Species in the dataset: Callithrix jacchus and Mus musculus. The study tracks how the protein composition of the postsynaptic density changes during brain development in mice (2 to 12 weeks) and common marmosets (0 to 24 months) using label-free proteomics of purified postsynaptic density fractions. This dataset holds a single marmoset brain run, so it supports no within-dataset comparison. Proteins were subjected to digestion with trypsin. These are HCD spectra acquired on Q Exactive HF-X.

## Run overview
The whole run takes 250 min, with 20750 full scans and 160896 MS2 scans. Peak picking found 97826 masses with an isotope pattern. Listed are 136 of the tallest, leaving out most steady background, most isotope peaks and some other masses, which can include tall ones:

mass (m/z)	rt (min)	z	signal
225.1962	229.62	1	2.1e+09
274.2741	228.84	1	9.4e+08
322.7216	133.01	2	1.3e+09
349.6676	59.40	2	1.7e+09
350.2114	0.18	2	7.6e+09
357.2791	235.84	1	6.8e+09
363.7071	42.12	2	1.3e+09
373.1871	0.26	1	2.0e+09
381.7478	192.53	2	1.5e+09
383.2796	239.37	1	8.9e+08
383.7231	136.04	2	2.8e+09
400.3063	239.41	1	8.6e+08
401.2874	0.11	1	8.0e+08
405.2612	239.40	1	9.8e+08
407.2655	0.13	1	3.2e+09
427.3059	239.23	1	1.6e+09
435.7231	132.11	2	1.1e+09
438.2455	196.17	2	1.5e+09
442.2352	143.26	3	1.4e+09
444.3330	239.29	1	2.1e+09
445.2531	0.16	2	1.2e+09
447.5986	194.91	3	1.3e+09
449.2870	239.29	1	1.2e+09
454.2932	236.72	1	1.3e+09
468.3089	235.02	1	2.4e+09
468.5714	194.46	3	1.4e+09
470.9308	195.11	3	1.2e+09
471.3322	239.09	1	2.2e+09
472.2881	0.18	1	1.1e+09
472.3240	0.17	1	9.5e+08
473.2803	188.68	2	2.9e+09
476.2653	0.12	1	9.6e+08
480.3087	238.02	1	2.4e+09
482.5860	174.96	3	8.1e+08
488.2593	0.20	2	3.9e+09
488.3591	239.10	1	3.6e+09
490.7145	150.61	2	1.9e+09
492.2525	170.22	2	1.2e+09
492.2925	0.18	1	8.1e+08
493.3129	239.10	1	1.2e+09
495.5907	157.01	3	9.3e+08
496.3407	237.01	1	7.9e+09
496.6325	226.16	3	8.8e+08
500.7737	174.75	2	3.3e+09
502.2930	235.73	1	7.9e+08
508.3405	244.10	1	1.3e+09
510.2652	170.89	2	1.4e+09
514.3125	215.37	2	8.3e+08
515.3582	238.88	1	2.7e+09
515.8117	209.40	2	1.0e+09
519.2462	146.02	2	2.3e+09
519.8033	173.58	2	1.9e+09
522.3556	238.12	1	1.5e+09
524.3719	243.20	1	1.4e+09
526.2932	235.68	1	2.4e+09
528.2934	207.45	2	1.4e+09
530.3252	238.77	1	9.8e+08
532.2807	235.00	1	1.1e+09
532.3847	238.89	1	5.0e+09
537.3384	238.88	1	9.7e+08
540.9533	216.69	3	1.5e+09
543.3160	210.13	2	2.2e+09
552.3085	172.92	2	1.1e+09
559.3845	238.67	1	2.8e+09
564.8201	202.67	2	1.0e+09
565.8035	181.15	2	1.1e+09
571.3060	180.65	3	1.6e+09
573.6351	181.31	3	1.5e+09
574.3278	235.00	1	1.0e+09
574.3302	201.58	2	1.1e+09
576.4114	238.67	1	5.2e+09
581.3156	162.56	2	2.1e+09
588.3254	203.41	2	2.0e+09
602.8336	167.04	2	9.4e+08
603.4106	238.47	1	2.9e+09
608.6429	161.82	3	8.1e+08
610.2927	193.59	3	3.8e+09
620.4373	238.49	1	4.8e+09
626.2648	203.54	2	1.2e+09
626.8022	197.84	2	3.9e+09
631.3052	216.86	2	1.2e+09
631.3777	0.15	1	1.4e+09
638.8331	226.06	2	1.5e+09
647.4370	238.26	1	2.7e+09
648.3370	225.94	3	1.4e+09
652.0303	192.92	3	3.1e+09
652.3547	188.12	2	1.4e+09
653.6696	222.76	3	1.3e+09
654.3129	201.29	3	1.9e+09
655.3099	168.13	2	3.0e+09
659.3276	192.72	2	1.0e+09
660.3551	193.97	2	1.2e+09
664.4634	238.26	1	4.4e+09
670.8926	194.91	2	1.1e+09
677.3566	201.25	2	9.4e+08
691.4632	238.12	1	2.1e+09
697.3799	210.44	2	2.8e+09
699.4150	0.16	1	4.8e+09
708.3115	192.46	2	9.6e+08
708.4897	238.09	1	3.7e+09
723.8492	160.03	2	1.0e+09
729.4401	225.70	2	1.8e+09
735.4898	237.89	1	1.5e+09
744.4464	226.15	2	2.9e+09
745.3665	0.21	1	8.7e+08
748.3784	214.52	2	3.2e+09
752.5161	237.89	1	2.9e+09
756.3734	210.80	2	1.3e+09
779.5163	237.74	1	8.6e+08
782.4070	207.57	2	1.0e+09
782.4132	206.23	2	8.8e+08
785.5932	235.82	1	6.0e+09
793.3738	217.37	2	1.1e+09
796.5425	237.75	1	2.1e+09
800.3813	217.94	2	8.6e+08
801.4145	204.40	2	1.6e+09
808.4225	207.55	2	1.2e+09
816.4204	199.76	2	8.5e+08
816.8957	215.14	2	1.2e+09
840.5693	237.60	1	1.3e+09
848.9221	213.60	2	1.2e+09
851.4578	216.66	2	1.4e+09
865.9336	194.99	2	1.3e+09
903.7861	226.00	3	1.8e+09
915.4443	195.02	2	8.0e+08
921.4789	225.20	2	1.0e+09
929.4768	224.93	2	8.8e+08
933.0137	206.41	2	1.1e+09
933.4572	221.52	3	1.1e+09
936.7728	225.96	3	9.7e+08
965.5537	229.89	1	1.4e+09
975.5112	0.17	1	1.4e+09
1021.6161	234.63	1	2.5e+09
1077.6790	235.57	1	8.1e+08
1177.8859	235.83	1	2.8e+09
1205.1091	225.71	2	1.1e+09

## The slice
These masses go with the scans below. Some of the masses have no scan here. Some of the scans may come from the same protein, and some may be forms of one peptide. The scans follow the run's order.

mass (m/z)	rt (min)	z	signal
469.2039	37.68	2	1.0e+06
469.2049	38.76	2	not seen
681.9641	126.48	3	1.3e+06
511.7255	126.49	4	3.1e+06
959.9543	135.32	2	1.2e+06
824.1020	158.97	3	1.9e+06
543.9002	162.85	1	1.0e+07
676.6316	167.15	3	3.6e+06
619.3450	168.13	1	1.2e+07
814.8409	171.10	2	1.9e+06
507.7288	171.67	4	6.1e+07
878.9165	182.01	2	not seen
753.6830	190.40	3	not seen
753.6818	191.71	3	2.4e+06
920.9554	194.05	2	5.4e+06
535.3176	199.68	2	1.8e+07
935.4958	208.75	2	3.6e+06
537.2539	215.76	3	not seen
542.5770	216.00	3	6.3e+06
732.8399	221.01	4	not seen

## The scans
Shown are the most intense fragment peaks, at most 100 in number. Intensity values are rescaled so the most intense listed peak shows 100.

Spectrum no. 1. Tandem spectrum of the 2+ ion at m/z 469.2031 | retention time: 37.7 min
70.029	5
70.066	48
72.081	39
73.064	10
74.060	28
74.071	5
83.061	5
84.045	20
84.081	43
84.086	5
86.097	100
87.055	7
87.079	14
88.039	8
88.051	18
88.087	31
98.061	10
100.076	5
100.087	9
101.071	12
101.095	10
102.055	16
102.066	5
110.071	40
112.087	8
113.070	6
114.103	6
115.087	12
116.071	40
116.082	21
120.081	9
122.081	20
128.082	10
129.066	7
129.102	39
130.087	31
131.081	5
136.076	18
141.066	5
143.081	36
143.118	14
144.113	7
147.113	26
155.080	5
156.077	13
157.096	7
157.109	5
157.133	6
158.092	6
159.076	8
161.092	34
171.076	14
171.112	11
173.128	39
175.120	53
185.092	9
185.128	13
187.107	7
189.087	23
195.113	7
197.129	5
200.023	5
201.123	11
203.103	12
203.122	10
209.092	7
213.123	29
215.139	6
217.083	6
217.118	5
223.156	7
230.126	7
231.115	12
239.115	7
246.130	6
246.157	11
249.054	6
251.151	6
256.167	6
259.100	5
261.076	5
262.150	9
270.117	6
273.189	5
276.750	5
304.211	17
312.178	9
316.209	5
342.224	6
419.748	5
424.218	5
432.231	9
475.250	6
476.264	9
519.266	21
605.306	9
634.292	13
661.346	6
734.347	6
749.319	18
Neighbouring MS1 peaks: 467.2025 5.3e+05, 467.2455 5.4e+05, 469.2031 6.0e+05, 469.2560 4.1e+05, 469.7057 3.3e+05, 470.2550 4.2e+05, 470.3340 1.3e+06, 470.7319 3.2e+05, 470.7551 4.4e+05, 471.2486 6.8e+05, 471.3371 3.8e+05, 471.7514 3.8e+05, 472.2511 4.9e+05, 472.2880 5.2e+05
Annotated peaks: 175.120: y1 +R, 246.157: y2 +A, 432.231: y3 +W, 519.266: y4 +S, 634.292: y5 +D, 749.319: y6 +D, 189.087: b2 +ST, 157.109: y1-H2O, 158.092: y1-NH3, 171.076: b2-H2O, 161.092: a2, 74.060: imm T, 88.039: imm D, 112.087: imm R-NH3
Call: STDDSWAR
How sure: 90%
Lower-ranked matches: none in contention
Protein: Rab11 family-interacting protein 5 (RAB11FIP5, A0A2R8PJW7)

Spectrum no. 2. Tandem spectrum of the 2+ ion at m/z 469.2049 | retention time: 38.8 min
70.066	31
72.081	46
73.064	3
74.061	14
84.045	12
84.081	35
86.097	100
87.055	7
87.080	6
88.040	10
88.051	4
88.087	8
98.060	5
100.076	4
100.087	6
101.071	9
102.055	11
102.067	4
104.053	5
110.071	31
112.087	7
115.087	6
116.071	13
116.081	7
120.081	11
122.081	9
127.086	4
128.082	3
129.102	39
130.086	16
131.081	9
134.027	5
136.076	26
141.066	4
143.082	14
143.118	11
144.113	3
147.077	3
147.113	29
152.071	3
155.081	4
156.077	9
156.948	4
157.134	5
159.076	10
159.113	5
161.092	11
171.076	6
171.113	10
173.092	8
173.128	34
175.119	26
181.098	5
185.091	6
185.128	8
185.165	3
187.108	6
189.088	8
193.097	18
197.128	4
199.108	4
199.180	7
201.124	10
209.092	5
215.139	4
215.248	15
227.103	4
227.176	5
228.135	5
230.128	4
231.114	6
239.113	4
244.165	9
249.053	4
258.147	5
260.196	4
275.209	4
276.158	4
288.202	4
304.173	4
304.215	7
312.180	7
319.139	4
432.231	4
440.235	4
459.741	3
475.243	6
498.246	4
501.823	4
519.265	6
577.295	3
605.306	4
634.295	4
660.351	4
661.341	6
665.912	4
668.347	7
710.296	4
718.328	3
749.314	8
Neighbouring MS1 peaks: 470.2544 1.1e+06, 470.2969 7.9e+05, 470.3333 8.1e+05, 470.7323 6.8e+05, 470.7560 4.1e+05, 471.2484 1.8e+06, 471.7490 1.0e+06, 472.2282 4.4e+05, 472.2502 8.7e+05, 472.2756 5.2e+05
Same precursor as scan 1. The peaks in common include that scan's b2, y1, y3, y4, y5 and y6.
Annotated peaks: 175.119: y1 +R, 432.231: y3 +WA, 519.265: y4 +S, 634.295: y5 +D, 749.314: y6 +D, 189.088: b2 +ST, 171.076: b2-H2O, 161.092: a2, 74.061: imm T, 88.040: imm D, 112.087: imm R-NH3
Call: STDDSWAR
How sure: 90%
Lower-ranked matches: none in contention
Protein: Rab11 family-interacting protein 5 (RAB11FIP5, A0A2R8PJW7)

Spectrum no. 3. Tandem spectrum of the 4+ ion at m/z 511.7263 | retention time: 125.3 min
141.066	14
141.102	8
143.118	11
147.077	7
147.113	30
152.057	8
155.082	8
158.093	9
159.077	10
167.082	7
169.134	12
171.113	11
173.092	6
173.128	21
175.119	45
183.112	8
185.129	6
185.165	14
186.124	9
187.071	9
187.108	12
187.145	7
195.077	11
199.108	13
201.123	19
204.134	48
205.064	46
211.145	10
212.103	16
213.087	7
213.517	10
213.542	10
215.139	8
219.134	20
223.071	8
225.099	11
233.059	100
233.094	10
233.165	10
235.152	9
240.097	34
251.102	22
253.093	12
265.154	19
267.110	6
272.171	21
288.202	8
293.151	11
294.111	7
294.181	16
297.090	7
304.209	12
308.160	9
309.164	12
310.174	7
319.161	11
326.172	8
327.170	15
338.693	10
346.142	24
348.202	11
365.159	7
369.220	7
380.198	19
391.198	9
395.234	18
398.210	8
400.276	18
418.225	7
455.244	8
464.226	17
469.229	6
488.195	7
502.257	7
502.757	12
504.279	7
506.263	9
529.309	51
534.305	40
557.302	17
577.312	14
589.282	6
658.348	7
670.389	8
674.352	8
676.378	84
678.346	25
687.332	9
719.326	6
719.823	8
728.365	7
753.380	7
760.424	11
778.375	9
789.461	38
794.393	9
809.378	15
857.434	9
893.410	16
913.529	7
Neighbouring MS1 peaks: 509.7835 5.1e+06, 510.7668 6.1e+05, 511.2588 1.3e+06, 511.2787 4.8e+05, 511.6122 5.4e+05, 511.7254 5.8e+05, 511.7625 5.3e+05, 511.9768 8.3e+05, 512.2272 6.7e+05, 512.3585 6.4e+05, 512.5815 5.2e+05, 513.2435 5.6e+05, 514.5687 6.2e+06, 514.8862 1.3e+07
Annotated peaks: 147.113: y1 +K, 204.134: y2 +G, 319.161: y3 +D, 418.225: y4 +V, 678.346: y6 +PY, 589.282: y10^2, 719.326: y12^2 +C[Carboxymethyl]V, 186.124: y2-H2O, 187.108: y2-NH3, 687.332: y12-CH4SO^2, 240.097: b2-H2O, 719.823: y12^2 isotope
Call: EQADYC[Carboxymethyl]VSHM[Oxidation]KPYVDGK
How sure: 90%
Lower-ranked matches: none in contention
Protein: Spectrin alpha chain, non-erythrocytic 1 (SPTAN1, U3CBW2)

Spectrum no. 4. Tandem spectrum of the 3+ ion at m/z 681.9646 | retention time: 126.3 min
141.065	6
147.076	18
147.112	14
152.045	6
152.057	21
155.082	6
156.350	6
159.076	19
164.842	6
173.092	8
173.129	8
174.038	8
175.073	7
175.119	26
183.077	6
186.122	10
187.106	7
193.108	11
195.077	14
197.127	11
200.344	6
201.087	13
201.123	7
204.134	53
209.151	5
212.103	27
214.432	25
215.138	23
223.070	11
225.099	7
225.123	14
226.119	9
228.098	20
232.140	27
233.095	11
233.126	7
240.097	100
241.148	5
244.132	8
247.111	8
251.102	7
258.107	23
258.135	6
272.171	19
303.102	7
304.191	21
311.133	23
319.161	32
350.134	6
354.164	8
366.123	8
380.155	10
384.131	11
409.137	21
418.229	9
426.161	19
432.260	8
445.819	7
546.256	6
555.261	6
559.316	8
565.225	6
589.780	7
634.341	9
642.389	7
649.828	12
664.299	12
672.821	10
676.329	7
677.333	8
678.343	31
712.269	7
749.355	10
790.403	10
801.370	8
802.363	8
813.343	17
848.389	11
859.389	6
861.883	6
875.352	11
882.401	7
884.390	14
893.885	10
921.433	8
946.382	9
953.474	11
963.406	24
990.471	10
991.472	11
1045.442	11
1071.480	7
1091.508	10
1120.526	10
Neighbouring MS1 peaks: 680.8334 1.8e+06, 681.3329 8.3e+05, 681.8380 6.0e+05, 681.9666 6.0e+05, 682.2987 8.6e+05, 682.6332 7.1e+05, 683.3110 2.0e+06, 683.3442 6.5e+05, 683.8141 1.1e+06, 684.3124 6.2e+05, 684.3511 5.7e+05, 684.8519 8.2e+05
Same neutral mass as scan 3, at another charge. Shared peaks include that scan's y1, y2, y3, y4 and y6.
Annotated peaks: 147.112: y1 +K, 204.134: y2 +G, 319.161: y3 +D, 418.229: y4 +V, 678.343: y6 +PY, 953.474: y8 +M[Oxidation]K, 893.885: y15^2, 258.107: b2 +EQ, 186.122: y2-H2O, 187.106: y2-NH3, 240.097: b2-H2O, 311.133: b3-H2O, 426.161: b4-H2O, 350.134: internal-ADY
Call: EQADYC[Carboxymethyl]VSHM[Oxidation]KPYVDGK
How sure: 90%
Lower-ranked matches: none in contention
Protein: Spectrin alpha chain, non-erythrocytic 1 (SPTAN1, U3CBW2)

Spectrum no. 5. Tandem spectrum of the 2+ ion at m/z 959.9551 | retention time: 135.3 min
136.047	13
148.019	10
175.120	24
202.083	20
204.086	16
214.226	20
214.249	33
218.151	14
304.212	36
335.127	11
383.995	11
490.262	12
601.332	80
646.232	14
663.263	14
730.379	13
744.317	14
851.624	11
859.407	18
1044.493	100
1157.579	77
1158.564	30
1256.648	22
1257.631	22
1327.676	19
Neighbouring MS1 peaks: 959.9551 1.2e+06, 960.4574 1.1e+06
Annotated peaks: 218.151: y2 +AK, 601.332: y6, 730.379: y7 +E, 859.407: y8 +E, 1044.493: y10 +GQ, 1157.579: y11 +L, 1256.648: y12 +V, 1327.676: y13 +A, 202.083: b2 +SN, 663.263: b7, 646.232: b7-NH3, 744.317: b8-H2O
Call: SNSSSEAVLGQEEPSAQAK
How sure: 99%
Lower-ranked matches: none in contention
Protein: Rab11 family-interacting protein 5 (RAB11FIP5, A0A2R8PJW7)

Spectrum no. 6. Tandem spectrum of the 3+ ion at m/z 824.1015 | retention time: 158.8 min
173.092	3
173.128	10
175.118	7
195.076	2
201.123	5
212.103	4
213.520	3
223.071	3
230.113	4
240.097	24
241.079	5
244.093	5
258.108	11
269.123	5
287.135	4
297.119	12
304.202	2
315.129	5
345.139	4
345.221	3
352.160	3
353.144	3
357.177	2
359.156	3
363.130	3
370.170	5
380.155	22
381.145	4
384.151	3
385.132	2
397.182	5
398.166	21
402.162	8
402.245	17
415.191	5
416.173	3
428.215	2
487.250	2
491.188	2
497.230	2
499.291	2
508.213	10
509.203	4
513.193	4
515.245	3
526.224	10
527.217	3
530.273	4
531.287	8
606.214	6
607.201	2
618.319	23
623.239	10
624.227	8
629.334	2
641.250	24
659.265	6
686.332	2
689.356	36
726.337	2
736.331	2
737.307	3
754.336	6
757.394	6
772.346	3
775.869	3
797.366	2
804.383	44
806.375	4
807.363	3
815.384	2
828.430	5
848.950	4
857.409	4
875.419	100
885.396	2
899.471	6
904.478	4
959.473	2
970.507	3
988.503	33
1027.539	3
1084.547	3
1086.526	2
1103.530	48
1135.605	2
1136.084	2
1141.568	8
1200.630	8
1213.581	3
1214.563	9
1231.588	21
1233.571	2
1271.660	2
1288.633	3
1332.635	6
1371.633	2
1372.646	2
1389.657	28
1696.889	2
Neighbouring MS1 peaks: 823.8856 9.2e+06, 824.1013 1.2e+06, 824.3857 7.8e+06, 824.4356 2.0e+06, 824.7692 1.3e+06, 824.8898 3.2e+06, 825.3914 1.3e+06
Annotated peaks: 175.118: y1 +R, 904.478: y8, 1200.630: y11 +PQA, 1271.660: y12 +A, 1696.889: y16, 848.950: y16^2, 757.394: y22^3, 201.123: b2 +TV, 970.507: b10, 428.215: b5-H2O, 515.245: b6-H2O, 173.128: a2
Call: TVTSGSIQPVTQAPQAGQTVDTKR
How sure: 90%
Lower-ranked matches: none in contention
Protein: Rab11 family-interacting protein 5 (RAB11FIP5, A0A2R8PJW7)

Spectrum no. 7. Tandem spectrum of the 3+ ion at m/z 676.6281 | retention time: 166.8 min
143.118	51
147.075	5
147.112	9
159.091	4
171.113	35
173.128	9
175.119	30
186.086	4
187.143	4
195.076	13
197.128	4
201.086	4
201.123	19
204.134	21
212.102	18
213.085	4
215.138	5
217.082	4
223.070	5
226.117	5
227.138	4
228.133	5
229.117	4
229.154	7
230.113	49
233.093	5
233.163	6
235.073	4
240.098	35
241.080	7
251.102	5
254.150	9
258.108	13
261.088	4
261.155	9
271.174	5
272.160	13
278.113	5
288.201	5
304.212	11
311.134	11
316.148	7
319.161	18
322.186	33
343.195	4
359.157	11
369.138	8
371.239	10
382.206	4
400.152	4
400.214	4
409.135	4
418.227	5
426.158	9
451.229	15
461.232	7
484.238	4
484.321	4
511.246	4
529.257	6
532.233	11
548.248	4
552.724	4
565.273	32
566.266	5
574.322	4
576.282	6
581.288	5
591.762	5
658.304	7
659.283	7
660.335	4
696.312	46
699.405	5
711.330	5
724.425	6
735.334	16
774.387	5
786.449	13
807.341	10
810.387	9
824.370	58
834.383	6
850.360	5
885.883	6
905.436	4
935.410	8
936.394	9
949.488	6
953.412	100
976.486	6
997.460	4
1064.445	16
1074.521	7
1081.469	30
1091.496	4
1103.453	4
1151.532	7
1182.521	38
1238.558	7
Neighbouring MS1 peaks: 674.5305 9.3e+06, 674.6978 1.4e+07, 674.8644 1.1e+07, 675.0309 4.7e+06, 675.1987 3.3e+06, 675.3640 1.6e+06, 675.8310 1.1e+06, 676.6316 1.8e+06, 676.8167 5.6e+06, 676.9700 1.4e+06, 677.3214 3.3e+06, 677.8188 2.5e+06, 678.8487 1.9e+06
Relative to scan 4, the neutral mass is about 16.01 Da lighter. Shared peaks include scan 4's b2, y1, y2, y3 and y4. Moved by the same mass, divided by the ion's charge: that scan's y15^2 to 885.883.
Annotated peaks: 147.112: y1 +K, 204.134: y2 +G, 319.161: y3 +D, 418.227: y4 +V, 581.288: y5 +Y, 1074.521: y9, 711.330: y12^2 +C[Carboxymethyl]VS, 850.360: y14^2 +DY, 885.883: y15^2 +A, 258.108: b2 +EQ, 400.214: y4-H2O, 660.335: y6-H2O, 529.257: y9-NH3^2, 240.098: b2-H2O, 241.080: b2-NH3, 311.134: b3-H2O, 426.158: b4-H2O, 230.113: a2
Call: EQADYC[Carboxymethyl]VSHMKPYVDGK
How sure: 90%
Lower-ranked matches: none in contention
Protein: Spectrin alpha chain, non-erythrocytic 1 (SPTAN1, U3CBW2)
Looks chimeric with: GITQEQMNEFR, 2+, precursor 676.82. Ions: 171.113: b2, 175.119: y1, 272.160: b3, 322.186: y2, 451.229: y3, 565.273: y4, 696.312: y5, 824.370: y6, 953.412: y7, 1081.469: y8, 1182.521: y9

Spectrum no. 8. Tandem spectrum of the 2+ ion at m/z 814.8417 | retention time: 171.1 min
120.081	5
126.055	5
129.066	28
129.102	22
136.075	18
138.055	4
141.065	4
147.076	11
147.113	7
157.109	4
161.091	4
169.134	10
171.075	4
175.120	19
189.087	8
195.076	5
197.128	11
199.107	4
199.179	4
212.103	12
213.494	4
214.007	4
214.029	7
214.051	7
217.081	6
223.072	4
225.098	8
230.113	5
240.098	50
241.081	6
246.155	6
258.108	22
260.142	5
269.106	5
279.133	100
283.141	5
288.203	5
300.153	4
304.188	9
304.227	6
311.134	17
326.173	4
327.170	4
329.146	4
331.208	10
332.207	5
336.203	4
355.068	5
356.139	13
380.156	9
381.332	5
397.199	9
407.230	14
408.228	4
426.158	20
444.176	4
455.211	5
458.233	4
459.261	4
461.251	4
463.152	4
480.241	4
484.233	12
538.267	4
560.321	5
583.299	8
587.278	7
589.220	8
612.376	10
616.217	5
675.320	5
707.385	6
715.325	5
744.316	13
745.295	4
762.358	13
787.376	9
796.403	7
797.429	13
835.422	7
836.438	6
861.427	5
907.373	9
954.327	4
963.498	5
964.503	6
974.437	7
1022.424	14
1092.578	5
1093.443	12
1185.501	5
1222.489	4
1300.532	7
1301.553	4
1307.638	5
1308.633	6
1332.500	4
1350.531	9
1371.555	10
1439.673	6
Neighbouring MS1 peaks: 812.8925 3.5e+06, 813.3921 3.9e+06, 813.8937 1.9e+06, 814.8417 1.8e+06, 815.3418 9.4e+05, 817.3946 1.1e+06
Annotated peaks: 279.133: y2 +PY, 407.230: y3 +K, 538.267: y4 +M, 675.320: y5 +H, 762.358: y6 +S, 861.427: y7 +V, 1022.424: y8 +C[Carboxymethyl], 1185.501: y9 +Y, 1300.532: y10 +D, 1371.555: y11 +A, 258.108: b2 +EQ, 329.146: b3 +A, 444.176: b4 +D, 1350.531: b11, 240.098: b2-H2O, 241.081: b2-NH3, 311.134: b3-H2O, 426.158: b4-H2O, 589.220: b5-H2O, 230.113: a2, 356.139: internal-SHM, 397.199: internal-HMK, 484.233: internal-SHMK, 136.075: imm Y
Call: EQADYC[Carboxymethyl]VSHMKPY
How sure: 99%
Lower-ranked matches: none in contention
Protein: Spectrin alpha chain, non-erythrocytic 1 (SPTAN1, U3CBW2)

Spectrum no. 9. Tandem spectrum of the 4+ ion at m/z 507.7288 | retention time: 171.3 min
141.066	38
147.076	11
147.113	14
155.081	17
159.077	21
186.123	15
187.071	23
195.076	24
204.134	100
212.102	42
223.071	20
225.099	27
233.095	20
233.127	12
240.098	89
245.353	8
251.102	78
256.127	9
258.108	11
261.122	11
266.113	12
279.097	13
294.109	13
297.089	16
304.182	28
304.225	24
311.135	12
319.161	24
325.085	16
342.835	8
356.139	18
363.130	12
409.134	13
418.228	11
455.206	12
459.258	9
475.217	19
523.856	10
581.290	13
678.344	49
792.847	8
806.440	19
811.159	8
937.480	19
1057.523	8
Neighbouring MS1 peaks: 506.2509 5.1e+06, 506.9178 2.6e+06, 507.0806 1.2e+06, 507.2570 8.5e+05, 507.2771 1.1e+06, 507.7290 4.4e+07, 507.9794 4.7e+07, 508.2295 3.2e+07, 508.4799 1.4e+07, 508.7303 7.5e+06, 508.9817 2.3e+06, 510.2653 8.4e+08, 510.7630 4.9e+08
The same neutral mass as scan 7, at another charge, but 5 min later. Shared peaks include scan 7's b2, y1, y2, y3, y4 and y5.
Annotated peaks: 147.113: y1 +K, 204.134: y2 +G, 319.161: y3 +D, 418.228: y4 +V, 581.290: y5 +Y, 678.344: y6 +P, 806.440: y7 +K, 937.480: y8 +M, 258.108: b2 +EQ, 186.123: y2-H2O, 240.098: b2-H2O, 311.135: b3-H2O, 356.139: internal-SHM, 455.206: internal-VSHM, 475.217: internal-PYVD
Call: EQADYC[Carboxymethyl]VSHMKPYVDGK
How sure: 99%
Lower-ranked matches: none in contention
Protein: Spectrin alpha chain, non-erythrocytic 1 (SPTAN1, U3CBW2)

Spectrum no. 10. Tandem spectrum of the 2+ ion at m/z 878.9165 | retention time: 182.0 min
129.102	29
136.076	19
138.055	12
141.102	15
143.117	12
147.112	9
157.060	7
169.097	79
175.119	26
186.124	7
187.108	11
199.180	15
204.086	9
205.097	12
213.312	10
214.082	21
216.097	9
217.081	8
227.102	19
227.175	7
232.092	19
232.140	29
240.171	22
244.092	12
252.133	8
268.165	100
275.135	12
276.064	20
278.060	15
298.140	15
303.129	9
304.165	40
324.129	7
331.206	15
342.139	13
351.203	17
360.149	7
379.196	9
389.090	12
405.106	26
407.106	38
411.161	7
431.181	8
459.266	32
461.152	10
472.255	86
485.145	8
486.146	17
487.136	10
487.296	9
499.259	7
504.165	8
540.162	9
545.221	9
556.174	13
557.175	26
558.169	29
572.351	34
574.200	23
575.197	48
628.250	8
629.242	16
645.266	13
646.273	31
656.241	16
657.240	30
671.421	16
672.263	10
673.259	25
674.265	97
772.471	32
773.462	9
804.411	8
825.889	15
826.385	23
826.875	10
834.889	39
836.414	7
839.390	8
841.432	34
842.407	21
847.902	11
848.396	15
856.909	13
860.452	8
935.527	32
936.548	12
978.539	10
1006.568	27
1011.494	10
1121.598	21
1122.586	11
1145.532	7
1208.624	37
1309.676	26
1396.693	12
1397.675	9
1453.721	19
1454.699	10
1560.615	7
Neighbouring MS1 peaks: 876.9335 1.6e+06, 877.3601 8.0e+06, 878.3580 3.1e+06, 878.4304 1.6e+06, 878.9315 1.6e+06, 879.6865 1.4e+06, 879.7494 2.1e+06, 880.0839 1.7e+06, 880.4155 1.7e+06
Annotated peaks: 175.119: y1 +R, 232.140: y2 +G, 331.206: y3 +V, 459.266: y4 +Q, 572.351: y5 +I, 671.421: y6 +V, 772.471: y7 +T, 935.527: y8 +Y, 1006.568: y9 +A, 1121.598: y10 +D, 1208.624: y11 +S, 1309.676: y12 +T, 1396.693: y13 +S, 1453.721: y14 +G, 232.092: b3 +SSG, 303.129: b4 +A, 360.149: b5 +G, 157.060: b2-H2O, 214.082: b3-H2O, 342.139: b5-H2O, 275.135: a4, 216.097: internal-SGA, 136.076: imm Y
Call: SSGAGSTSDAYTVIQVGR with an M+1 precursor
How sure: 80%
Lower-ranked matches: another sequence or form 20%
Protein: Rab11 family-interacting protein 5 (RAB11FIP5, A0A2R8PJW7), if the peptide is right

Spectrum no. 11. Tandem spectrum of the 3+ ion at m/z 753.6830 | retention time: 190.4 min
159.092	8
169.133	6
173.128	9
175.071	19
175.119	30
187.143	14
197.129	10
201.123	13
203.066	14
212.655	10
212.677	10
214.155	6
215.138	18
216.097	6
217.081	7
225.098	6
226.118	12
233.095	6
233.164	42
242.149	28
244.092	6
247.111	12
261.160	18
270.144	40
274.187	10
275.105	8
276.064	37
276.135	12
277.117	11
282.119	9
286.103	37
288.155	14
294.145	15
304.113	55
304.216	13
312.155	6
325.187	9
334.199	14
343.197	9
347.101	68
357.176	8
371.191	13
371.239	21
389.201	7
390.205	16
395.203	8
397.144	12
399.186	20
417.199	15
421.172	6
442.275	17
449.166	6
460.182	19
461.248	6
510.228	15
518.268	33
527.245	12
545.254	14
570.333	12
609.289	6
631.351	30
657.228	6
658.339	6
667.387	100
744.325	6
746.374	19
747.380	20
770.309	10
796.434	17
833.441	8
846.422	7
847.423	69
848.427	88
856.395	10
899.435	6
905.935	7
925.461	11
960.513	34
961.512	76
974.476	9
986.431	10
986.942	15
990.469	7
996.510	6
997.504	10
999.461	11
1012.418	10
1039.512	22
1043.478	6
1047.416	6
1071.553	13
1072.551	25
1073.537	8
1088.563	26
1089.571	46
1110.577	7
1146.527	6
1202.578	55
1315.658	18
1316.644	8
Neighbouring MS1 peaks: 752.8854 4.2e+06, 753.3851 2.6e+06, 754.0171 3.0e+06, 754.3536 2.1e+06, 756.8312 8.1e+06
Annotated peaks: 175.119: y1 +R, 274.187: y2 +V, 371.239: y3 +P, 442.275: y4 +A, 570.333: y5 +Q, 667.387: y6 +P, 334.199: y6^2, 796.434: y7 +E, 925.461: y8 +E, 1039.512: y9 +N, 1202.578: y10 +Y, 1315.658: y11 +I, 658.339: y11^2, 856.395: y15^2, 905.935: y16^2 +V, 986.431: y17^2 +C[Carboxymethyl], 175.071: b2 +SS, 288.155: b3 +L, 449.166: b4 +C[Carboxymethyl], 390.205: y7-NH3^2, 270.144: b3-H2O, 421.172: a4, 282.119: internal-GSH, 395.203: internal-GSHI, 397.144: internal-N[Deamidated]GSH
Call: SSLC[Carboxymethyl]VN[Deamidated]GSHIYNEEPQAPVR
How sure: 90%
Lower-ranked matches: none in contention
Protein: Rab11 family-interacting protein 5 (RAB11FIP5, A0A2R8PJW7)

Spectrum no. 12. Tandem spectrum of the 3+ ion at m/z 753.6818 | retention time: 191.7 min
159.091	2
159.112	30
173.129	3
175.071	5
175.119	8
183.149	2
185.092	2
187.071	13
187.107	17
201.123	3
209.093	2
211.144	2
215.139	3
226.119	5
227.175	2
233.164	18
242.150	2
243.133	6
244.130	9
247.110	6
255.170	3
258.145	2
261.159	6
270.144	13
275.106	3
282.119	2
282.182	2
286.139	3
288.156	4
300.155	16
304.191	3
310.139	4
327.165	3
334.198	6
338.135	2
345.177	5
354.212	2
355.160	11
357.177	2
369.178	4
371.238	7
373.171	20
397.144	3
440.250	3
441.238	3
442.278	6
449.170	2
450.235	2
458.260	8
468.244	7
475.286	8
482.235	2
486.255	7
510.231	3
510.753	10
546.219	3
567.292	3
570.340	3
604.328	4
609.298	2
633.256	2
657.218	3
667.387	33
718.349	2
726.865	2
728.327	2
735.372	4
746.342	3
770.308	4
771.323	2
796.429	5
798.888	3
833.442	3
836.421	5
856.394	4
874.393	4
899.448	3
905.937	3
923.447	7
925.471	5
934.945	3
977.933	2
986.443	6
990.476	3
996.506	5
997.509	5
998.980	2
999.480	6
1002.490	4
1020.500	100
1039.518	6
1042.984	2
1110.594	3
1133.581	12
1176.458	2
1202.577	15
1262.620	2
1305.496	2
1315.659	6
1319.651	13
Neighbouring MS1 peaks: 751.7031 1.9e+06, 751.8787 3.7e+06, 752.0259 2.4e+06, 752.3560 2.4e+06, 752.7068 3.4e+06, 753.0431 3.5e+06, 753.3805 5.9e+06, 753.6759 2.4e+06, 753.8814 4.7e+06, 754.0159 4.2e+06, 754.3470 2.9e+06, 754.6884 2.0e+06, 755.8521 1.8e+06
The same precursor as scan 11. Recurring here: scan 11's y7, y8, y9, y10, y11, y15^2, y16^2 and y17^2.
Annotated peaks: 175.119: y1 +R, 371.238: y3 +PV, 442.278: y4 +A, 570.340: y5 +Q, 667.387: y6 +P, 334.198: y6^2, 796.429: y7 +E, 925.471: y8 +E, 1039.518: y9 +N, 1202.577: y10 +Y, 1315.659: y11 +I, 726.865: y12^2 +H, 798.888: y14^2 +GS, 856.394: y15^2 +N[Deamidated], 905.937: y16^2 +V, 986.443: y17^2 +C[Carboxymethyl], 175.071: b2 +SS, 288.156: b3 +L, 449.170: b4 +C[Carboxymethyl], 354.212: y3-NH3, 718.349: y12-NH3^2, 977.933: y17-NH3^2, 270.144: b3-H2O, 282.119: internal-GSH, 355.160: internal-EPQ, 397.144: internal-N[Deamidated]GSH
Call: SSLC[Carboxymethyl]VN[Deamidated]GSHIYNEEPQAPVR
How sure: 98%
Lower-ranked matches: none in contention
Protein: Rab11 family-interacting protein 5 (RAB11FIP5, A0A2R8PJW7)

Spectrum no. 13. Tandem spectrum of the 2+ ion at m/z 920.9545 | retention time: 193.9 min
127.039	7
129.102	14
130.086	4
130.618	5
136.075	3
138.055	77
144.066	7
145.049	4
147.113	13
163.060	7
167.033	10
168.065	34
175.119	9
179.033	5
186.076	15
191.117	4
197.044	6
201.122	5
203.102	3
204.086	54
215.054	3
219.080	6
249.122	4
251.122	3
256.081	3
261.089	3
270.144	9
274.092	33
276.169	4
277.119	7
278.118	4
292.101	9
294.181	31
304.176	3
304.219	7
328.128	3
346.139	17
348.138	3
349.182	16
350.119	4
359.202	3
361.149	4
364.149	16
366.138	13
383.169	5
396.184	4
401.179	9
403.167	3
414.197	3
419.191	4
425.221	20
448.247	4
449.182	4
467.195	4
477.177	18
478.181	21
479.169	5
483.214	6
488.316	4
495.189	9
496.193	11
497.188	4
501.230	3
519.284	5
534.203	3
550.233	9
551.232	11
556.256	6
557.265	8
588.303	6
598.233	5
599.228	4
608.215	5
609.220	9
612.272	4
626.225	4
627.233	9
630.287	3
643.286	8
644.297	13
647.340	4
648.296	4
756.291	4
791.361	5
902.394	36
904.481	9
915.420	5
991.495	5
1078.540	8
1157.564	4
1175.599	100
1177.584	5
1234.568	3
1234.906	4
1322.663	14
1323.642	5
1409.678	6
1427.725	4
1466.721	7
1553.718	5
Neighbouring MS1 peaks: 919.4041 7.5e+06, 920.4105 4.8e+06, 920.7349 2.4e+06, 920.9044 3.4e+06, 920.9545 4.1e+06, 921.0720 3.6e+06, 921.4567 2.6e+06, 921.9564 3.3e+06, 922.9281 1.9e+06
Annotated peaks: 175.119: y1 +R, 349.182: y3 +SS, 448.247: y4 +V, 519.284: y5 +A, 647.340: y6 +Q, 904.481: y9 +GSL, 1078.540: y11 +SS, 1175.599: y12 +P, 588.303: y12^2, 1322.663: y13 +F, 1409.678: y14 +S, 1466.721: y15 +G, 270.144: b3-H2O, 414.197: b5-H2O, 501.230: b6-H2O, 648.296: b7-H2O, 419.191: internal-SFPS
Call: SSISGSFPSSGSLQAVSSR
How sure: 98%
Lower-ranked matches: none in contention
Protein: Rab11 family-interacting protein 5 (RAB11FIP5, A0A2R8PJW7)

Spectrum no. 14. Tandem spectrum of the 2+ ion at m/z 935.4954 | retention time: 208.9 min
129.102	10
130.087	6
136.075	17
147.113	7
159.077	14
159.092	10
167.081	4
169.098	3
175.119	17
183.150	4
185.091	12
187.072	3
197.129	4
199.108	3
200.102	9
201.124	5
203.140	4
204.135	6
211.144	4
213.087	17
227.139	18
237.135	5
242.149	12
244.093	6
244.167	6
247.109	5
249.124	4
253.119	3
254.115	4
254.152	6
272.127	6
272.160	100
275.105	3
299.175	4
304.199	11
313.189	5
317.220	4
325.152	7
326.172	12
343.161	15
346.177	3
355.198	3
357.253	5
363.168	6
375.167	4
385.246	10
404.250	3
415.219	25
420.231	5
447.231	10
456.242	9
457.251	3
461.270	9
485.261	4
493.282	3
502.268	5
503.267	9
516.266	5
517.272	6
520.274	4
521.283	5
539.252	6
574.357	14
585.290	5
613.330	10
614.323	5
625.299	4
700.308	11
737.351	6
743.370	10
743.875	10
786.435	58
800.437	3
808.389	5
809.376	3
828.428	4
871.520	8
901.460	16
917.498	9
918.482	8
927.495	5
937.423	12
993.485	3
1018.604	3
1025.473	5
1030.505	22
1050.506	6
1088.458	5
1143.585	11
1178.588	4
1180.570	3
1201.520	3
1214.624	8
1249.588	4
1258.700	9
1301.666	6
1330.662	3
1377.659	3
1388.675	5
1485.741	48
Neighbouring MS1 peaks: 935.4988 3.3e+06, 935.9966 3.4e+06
Annotated peaks: 147.113: y1 +K, 204.135: y2 +G, 317.220: y3 +L, 404.250: y4 +S, 461.270: y5 +G, 574.357: y6 +L, 786.435: y8 +PD, 901.460: y9 +D, 1030.505: y10 +E, 1143.585: y11 +I, 1214.624: y12 +A, 1301.666: y13 +S, 1388.675: y14 +S, 1485.741: y15 +P, 743.370: y15^2, 159.077: b2 +SA, 272.160: b3 +I, 385.246: b4 +L, 129.102: y1-H2O, 130.087: y1-NH3, 254.152: b3-H2O, 244.167: a3, 167.081: internal-PS-H2O, 183.150: internal-LP-CO, 185.091: internal-PS, 201.124: internal-SL, 211.144: internal-LP, 213.087: internal-DP, 326.172: internal-PDL, 343.161: internal-PSSA, 456.242: internal-PSSAI, 585.290: internal-PSSAIE, 743.875: y15^2 isotope
Call: SAILPSSAIEDPDLGSLGK
How sure: 99%
Lower-ranked matches: none in contention
Protein: Rab11 family-interacting protein 5 (RAB11FIP5, A0A2R8PJW7)

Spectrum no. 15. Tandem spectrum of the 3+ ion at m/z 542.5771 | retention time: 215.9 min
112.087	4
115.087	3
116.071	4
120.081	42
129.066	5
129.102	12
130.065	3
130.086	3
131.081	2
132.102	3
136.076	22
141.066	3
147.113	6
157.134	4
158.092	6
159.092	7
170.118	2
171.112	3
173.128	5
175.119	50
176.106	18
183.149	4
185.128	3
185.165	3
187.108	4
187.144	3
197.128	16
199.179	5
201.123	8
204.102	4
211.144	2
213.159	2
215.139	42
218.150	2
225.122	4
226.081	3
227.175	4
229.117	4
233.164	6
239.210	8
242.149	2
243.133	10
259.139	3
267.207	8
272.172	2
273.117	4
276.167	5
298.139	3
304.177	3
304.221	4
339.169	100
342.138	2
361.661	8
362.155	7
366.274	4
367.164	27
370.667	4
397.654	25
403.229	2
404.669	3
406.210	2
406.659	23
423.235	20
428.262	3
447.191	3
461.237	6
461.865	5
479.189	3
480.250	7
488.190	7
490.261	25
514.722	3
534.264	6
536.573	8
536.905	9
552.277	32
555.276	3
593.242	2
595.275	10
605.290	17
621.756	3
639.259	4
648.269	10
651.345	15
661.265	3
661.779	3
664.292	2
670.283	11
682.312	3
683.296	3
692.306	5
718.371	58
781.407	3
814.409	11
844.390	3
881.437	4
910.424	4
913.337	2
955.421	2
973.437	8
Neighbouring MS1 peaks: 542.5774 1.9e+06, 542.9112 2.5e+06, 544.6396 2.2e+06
Annotated peaks: 175.119: y1 +R, 276.167: y2 +T, 423.235: y3 +F, 552.277: y4 +E, 651.345: y5 +V, 814.409: y6 +Y, 593.242: y9^2 +AFD[Cation:Ca], 461.865: y11^3 +PT, 243.133: b2 +EL, 158.092: y1-NH3, 259.139: y2-NH3, 406.210: y3-NH3, 534.264: y4-H2O, 683.296: y11-H2O^2, 225.122: b2-H2O, 215.139: a2, 536.573: p-H2O^3, 536.905: p-NH3^3, 112.087: imm R-NH3, 120.081: imm F, 136.076: imm Y
Call: ELPTAFDYVEFTR and a calcium ion in place of two protons (+37.947 Da), position not fixed by the fragments
How sure: 90%
Lower-ranked matches: none in contention
Protein: Spectrin alpha chain, non-erythrocytic 1 (SPTAN1, U3CBW2)

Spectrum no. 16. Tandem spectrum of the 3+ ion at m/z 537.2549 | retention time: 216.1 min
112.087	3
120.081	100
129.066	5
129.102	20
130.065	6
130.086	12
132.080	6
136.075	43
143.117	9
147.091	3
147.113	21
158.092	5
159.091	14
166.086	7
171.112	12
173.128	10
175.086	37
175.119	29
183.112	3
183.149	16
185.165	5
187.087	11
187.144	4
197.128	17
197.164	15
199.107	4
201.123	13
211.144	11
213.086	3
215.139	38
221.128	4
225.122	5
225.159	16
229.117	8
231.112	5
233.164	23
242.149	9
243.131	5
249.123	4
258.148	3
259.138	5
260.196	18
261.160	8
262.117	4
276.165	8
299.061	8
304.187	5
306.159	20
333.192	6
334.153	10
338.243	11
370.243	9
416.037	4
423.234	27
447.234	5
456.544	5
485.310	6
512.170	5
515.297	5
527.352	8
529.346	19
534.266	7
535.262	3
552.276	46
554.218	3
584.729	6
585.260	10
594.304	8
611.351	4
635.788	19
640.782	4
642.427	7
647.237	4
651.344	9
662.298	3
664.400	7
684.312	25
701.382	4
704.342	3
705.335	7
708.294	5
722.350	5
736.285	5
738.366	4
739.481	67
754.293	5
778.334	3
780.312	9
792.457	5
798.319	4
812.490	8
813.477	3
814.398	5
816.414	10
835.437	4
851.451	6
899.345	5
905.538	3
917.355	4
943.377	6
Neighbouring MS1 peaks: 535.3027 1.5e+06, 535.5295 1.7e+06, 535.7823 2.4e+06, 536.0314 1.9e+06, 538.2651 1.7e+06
Against scan 15, the neutral mass is about 15.97 Da lighter. Recurring here: that scan's b2, y1, y2, y3, y4, y5 and y6. Shifted by that mass, divided by the ion's charge: scan 15's y9^2 to 585.260, y11^3 to 456.544.
Annotated peaks: 175.119: y1 +R, 276.165: y2 +T, 423.234: y3 +F, 552.276: y4 +E, 651.344: y5 +V, 814.398: y6 +Y, 585.260: y9^2 +AFD[Cation:Na], 635.788: y10^2 +T, 684.312: y11^2 +P, 456.544: y11^3, 243.131: b2 +EL, 158.092: y1-NH3, 259.138: y2-NH3, 534.266: y4-H2O, 225.122: b2-H2O, 778.334: b7-H2O, 215.139: a2, 554.218: internal-PTAFD[Cation:Na], 112.087: imm R-NH3, 120.081: imm F, 136.075: imm Y
Call: ELPTAFDYVEFTR and a sodium ion in place of a proton (+21.982 Da), position not fixed by the fragments
How sure: 90%
Lower-ranked matches: none in contention
Protein: Spectrin alpha chain, non-erythrocytic 1 (SPTAN1, U3CBW2)

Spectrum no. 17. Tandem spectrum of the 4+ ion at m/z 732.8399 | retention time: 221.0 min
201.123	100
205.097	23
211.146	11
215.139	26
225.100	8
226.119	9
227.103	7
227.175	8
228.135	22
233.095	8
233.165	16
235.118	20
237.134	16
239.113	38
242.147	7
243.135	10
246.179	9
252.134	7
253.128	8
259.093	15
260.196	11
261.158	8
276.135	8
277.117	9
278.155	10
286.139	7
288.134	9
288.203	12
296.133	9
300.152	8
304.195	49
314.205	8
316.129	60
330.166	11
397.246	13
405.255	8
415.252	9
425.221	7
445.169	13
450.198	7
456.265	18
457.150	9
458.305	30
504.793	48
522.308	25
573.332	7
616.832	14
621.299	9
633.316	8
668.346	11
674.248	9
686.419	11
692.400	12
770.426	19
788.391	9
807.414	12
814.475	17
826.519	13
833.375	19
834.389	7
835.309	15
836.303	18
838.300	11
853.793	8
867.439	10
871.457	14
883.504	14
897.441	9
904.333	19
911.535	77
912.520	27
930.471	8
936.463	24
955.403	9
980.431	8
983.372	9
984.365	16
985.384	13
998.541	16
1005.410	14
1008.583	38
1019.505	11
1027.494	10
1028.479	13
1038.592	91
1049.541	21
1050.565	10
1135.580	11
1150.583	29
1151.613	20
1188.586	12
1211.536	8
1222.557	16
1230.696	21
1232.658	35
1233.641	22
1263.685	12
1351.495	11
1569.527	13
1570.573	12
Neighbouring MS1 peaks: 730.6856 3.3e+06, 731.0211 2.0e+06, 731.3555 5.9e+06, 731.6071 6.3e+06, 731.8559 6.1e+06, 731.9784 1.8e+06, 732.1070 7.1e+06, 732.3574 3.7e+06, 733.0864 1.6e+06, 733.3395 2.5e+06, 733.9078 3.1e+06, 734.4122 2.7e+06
Annotated peaks: 288.203: y2 +LR, 458.305: y4 +GL, 573.332: y5 +D, 686.419: y6 +L, 814.475: y8 +GA, 911.535: y9 +P, 456.265: y9^2, 1008.583: y10 +P, 504.793: y10^2, 239.113: b2 +TH, 296.133: b3 +G, 457.150: b4 +C[Carboxymethyl], 904.333: b14^2
Call: THGC[Carboxymethyl]PEWREEC[Carboxymethyl]SFELPPGALDGLLR
How sure: 90%
Lower-ranked matches: none in contention
Protein: Rab11 family-interacting protein 5 (RAB11FIP5, A0A2R8PJW7)

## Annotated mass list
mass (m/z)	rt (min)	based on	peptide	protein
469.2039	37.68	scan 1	STDDSWAR	RAB11FIP5
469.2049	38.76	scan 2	STDDSWAR	RAB11FIP5
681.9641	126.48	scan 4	EQADYC[Carboxymethyl]VSHM[Oxidation]KPYVDGK	SPTAN1
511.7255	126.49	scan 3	EQADYC[Carboxymethyl]VSHM[Oxidation]KPYVDGK	SPTAN1
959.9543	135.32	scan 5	SNSSSEAVLGQEEPSAQAK	RAB11FIP5
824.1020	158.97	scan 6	TVTSGSIQPVTQAPQAGQTVDTKR	RAB11FIP5
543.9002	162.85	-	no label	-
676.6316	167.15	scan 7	EQADYC[Carboxymethyl]VSHMKPYVDGK	SPTAN1
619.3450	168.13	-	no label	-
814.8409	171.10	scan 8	EQADYC[Carboxymethyl]VSHMKPY	SPTAN1
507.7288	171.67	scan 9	EQADYC[Carboxymethyl]VSHMKPYVDGK	SPTAN1
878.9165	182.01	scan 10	SSGAGSTSDAYTVIQVGR with an M+1 precursor (uncertain)	RAB11FIP5, if the peptide is right
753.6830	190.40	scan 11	SSLC[Carboxymethyl]VN[Deamidated]GSHIYNEEPQAPVR	RAB11FIP5
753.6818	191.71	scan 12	SSLC[Carboxymethyl]VN[Deamidated]GSHIYNEEPQAPVR	RAB11FIP5
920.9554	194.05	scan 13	SSISGSFPSSGSLQAVSSR	RAB11FIP5
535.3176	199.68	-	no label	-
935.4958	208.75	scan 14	SAILPSSAIEDPDLGSLGK	RAB11FIP5
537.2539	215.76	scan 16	ELPTAFDYVEFTR + a sodium ion in place of a proton (+21.982 Da) (site open)	SPTAN1
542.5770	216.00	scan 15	ELPTAFDYVEFTR with a calcium ion in place of two protons (+37.947 Da); the site is not settled	SPTAN1
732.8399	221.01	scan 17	THGC[Carboxymethyl]PEWREEC[Carboxymethyl]SFELPPGALDGLLR	RAB11FIP5

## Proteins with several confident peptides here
- Scans 1, 2, 5, 6, 11, 12, 13, 14 and 17: 7 peptides of Rab11 family-interacting protein 5 (RAB11FIP5, A0A2R8PJW7). These scans cover residues 63-87, 209-227, 334-353, 356-374, 382-389, 393-411 and 1217-1240 of its 1309 residues. Scan 10 may belong here too.
- Scans 3, 4, 7, 8, 9, 15 and 16: 3 peptides of Spectrin alpha chain, non-erythrocytic 1 (SPTAN1, U3CBW2). These scans cover residues 2441-2457 and 2460-2472 of its 2477 residues.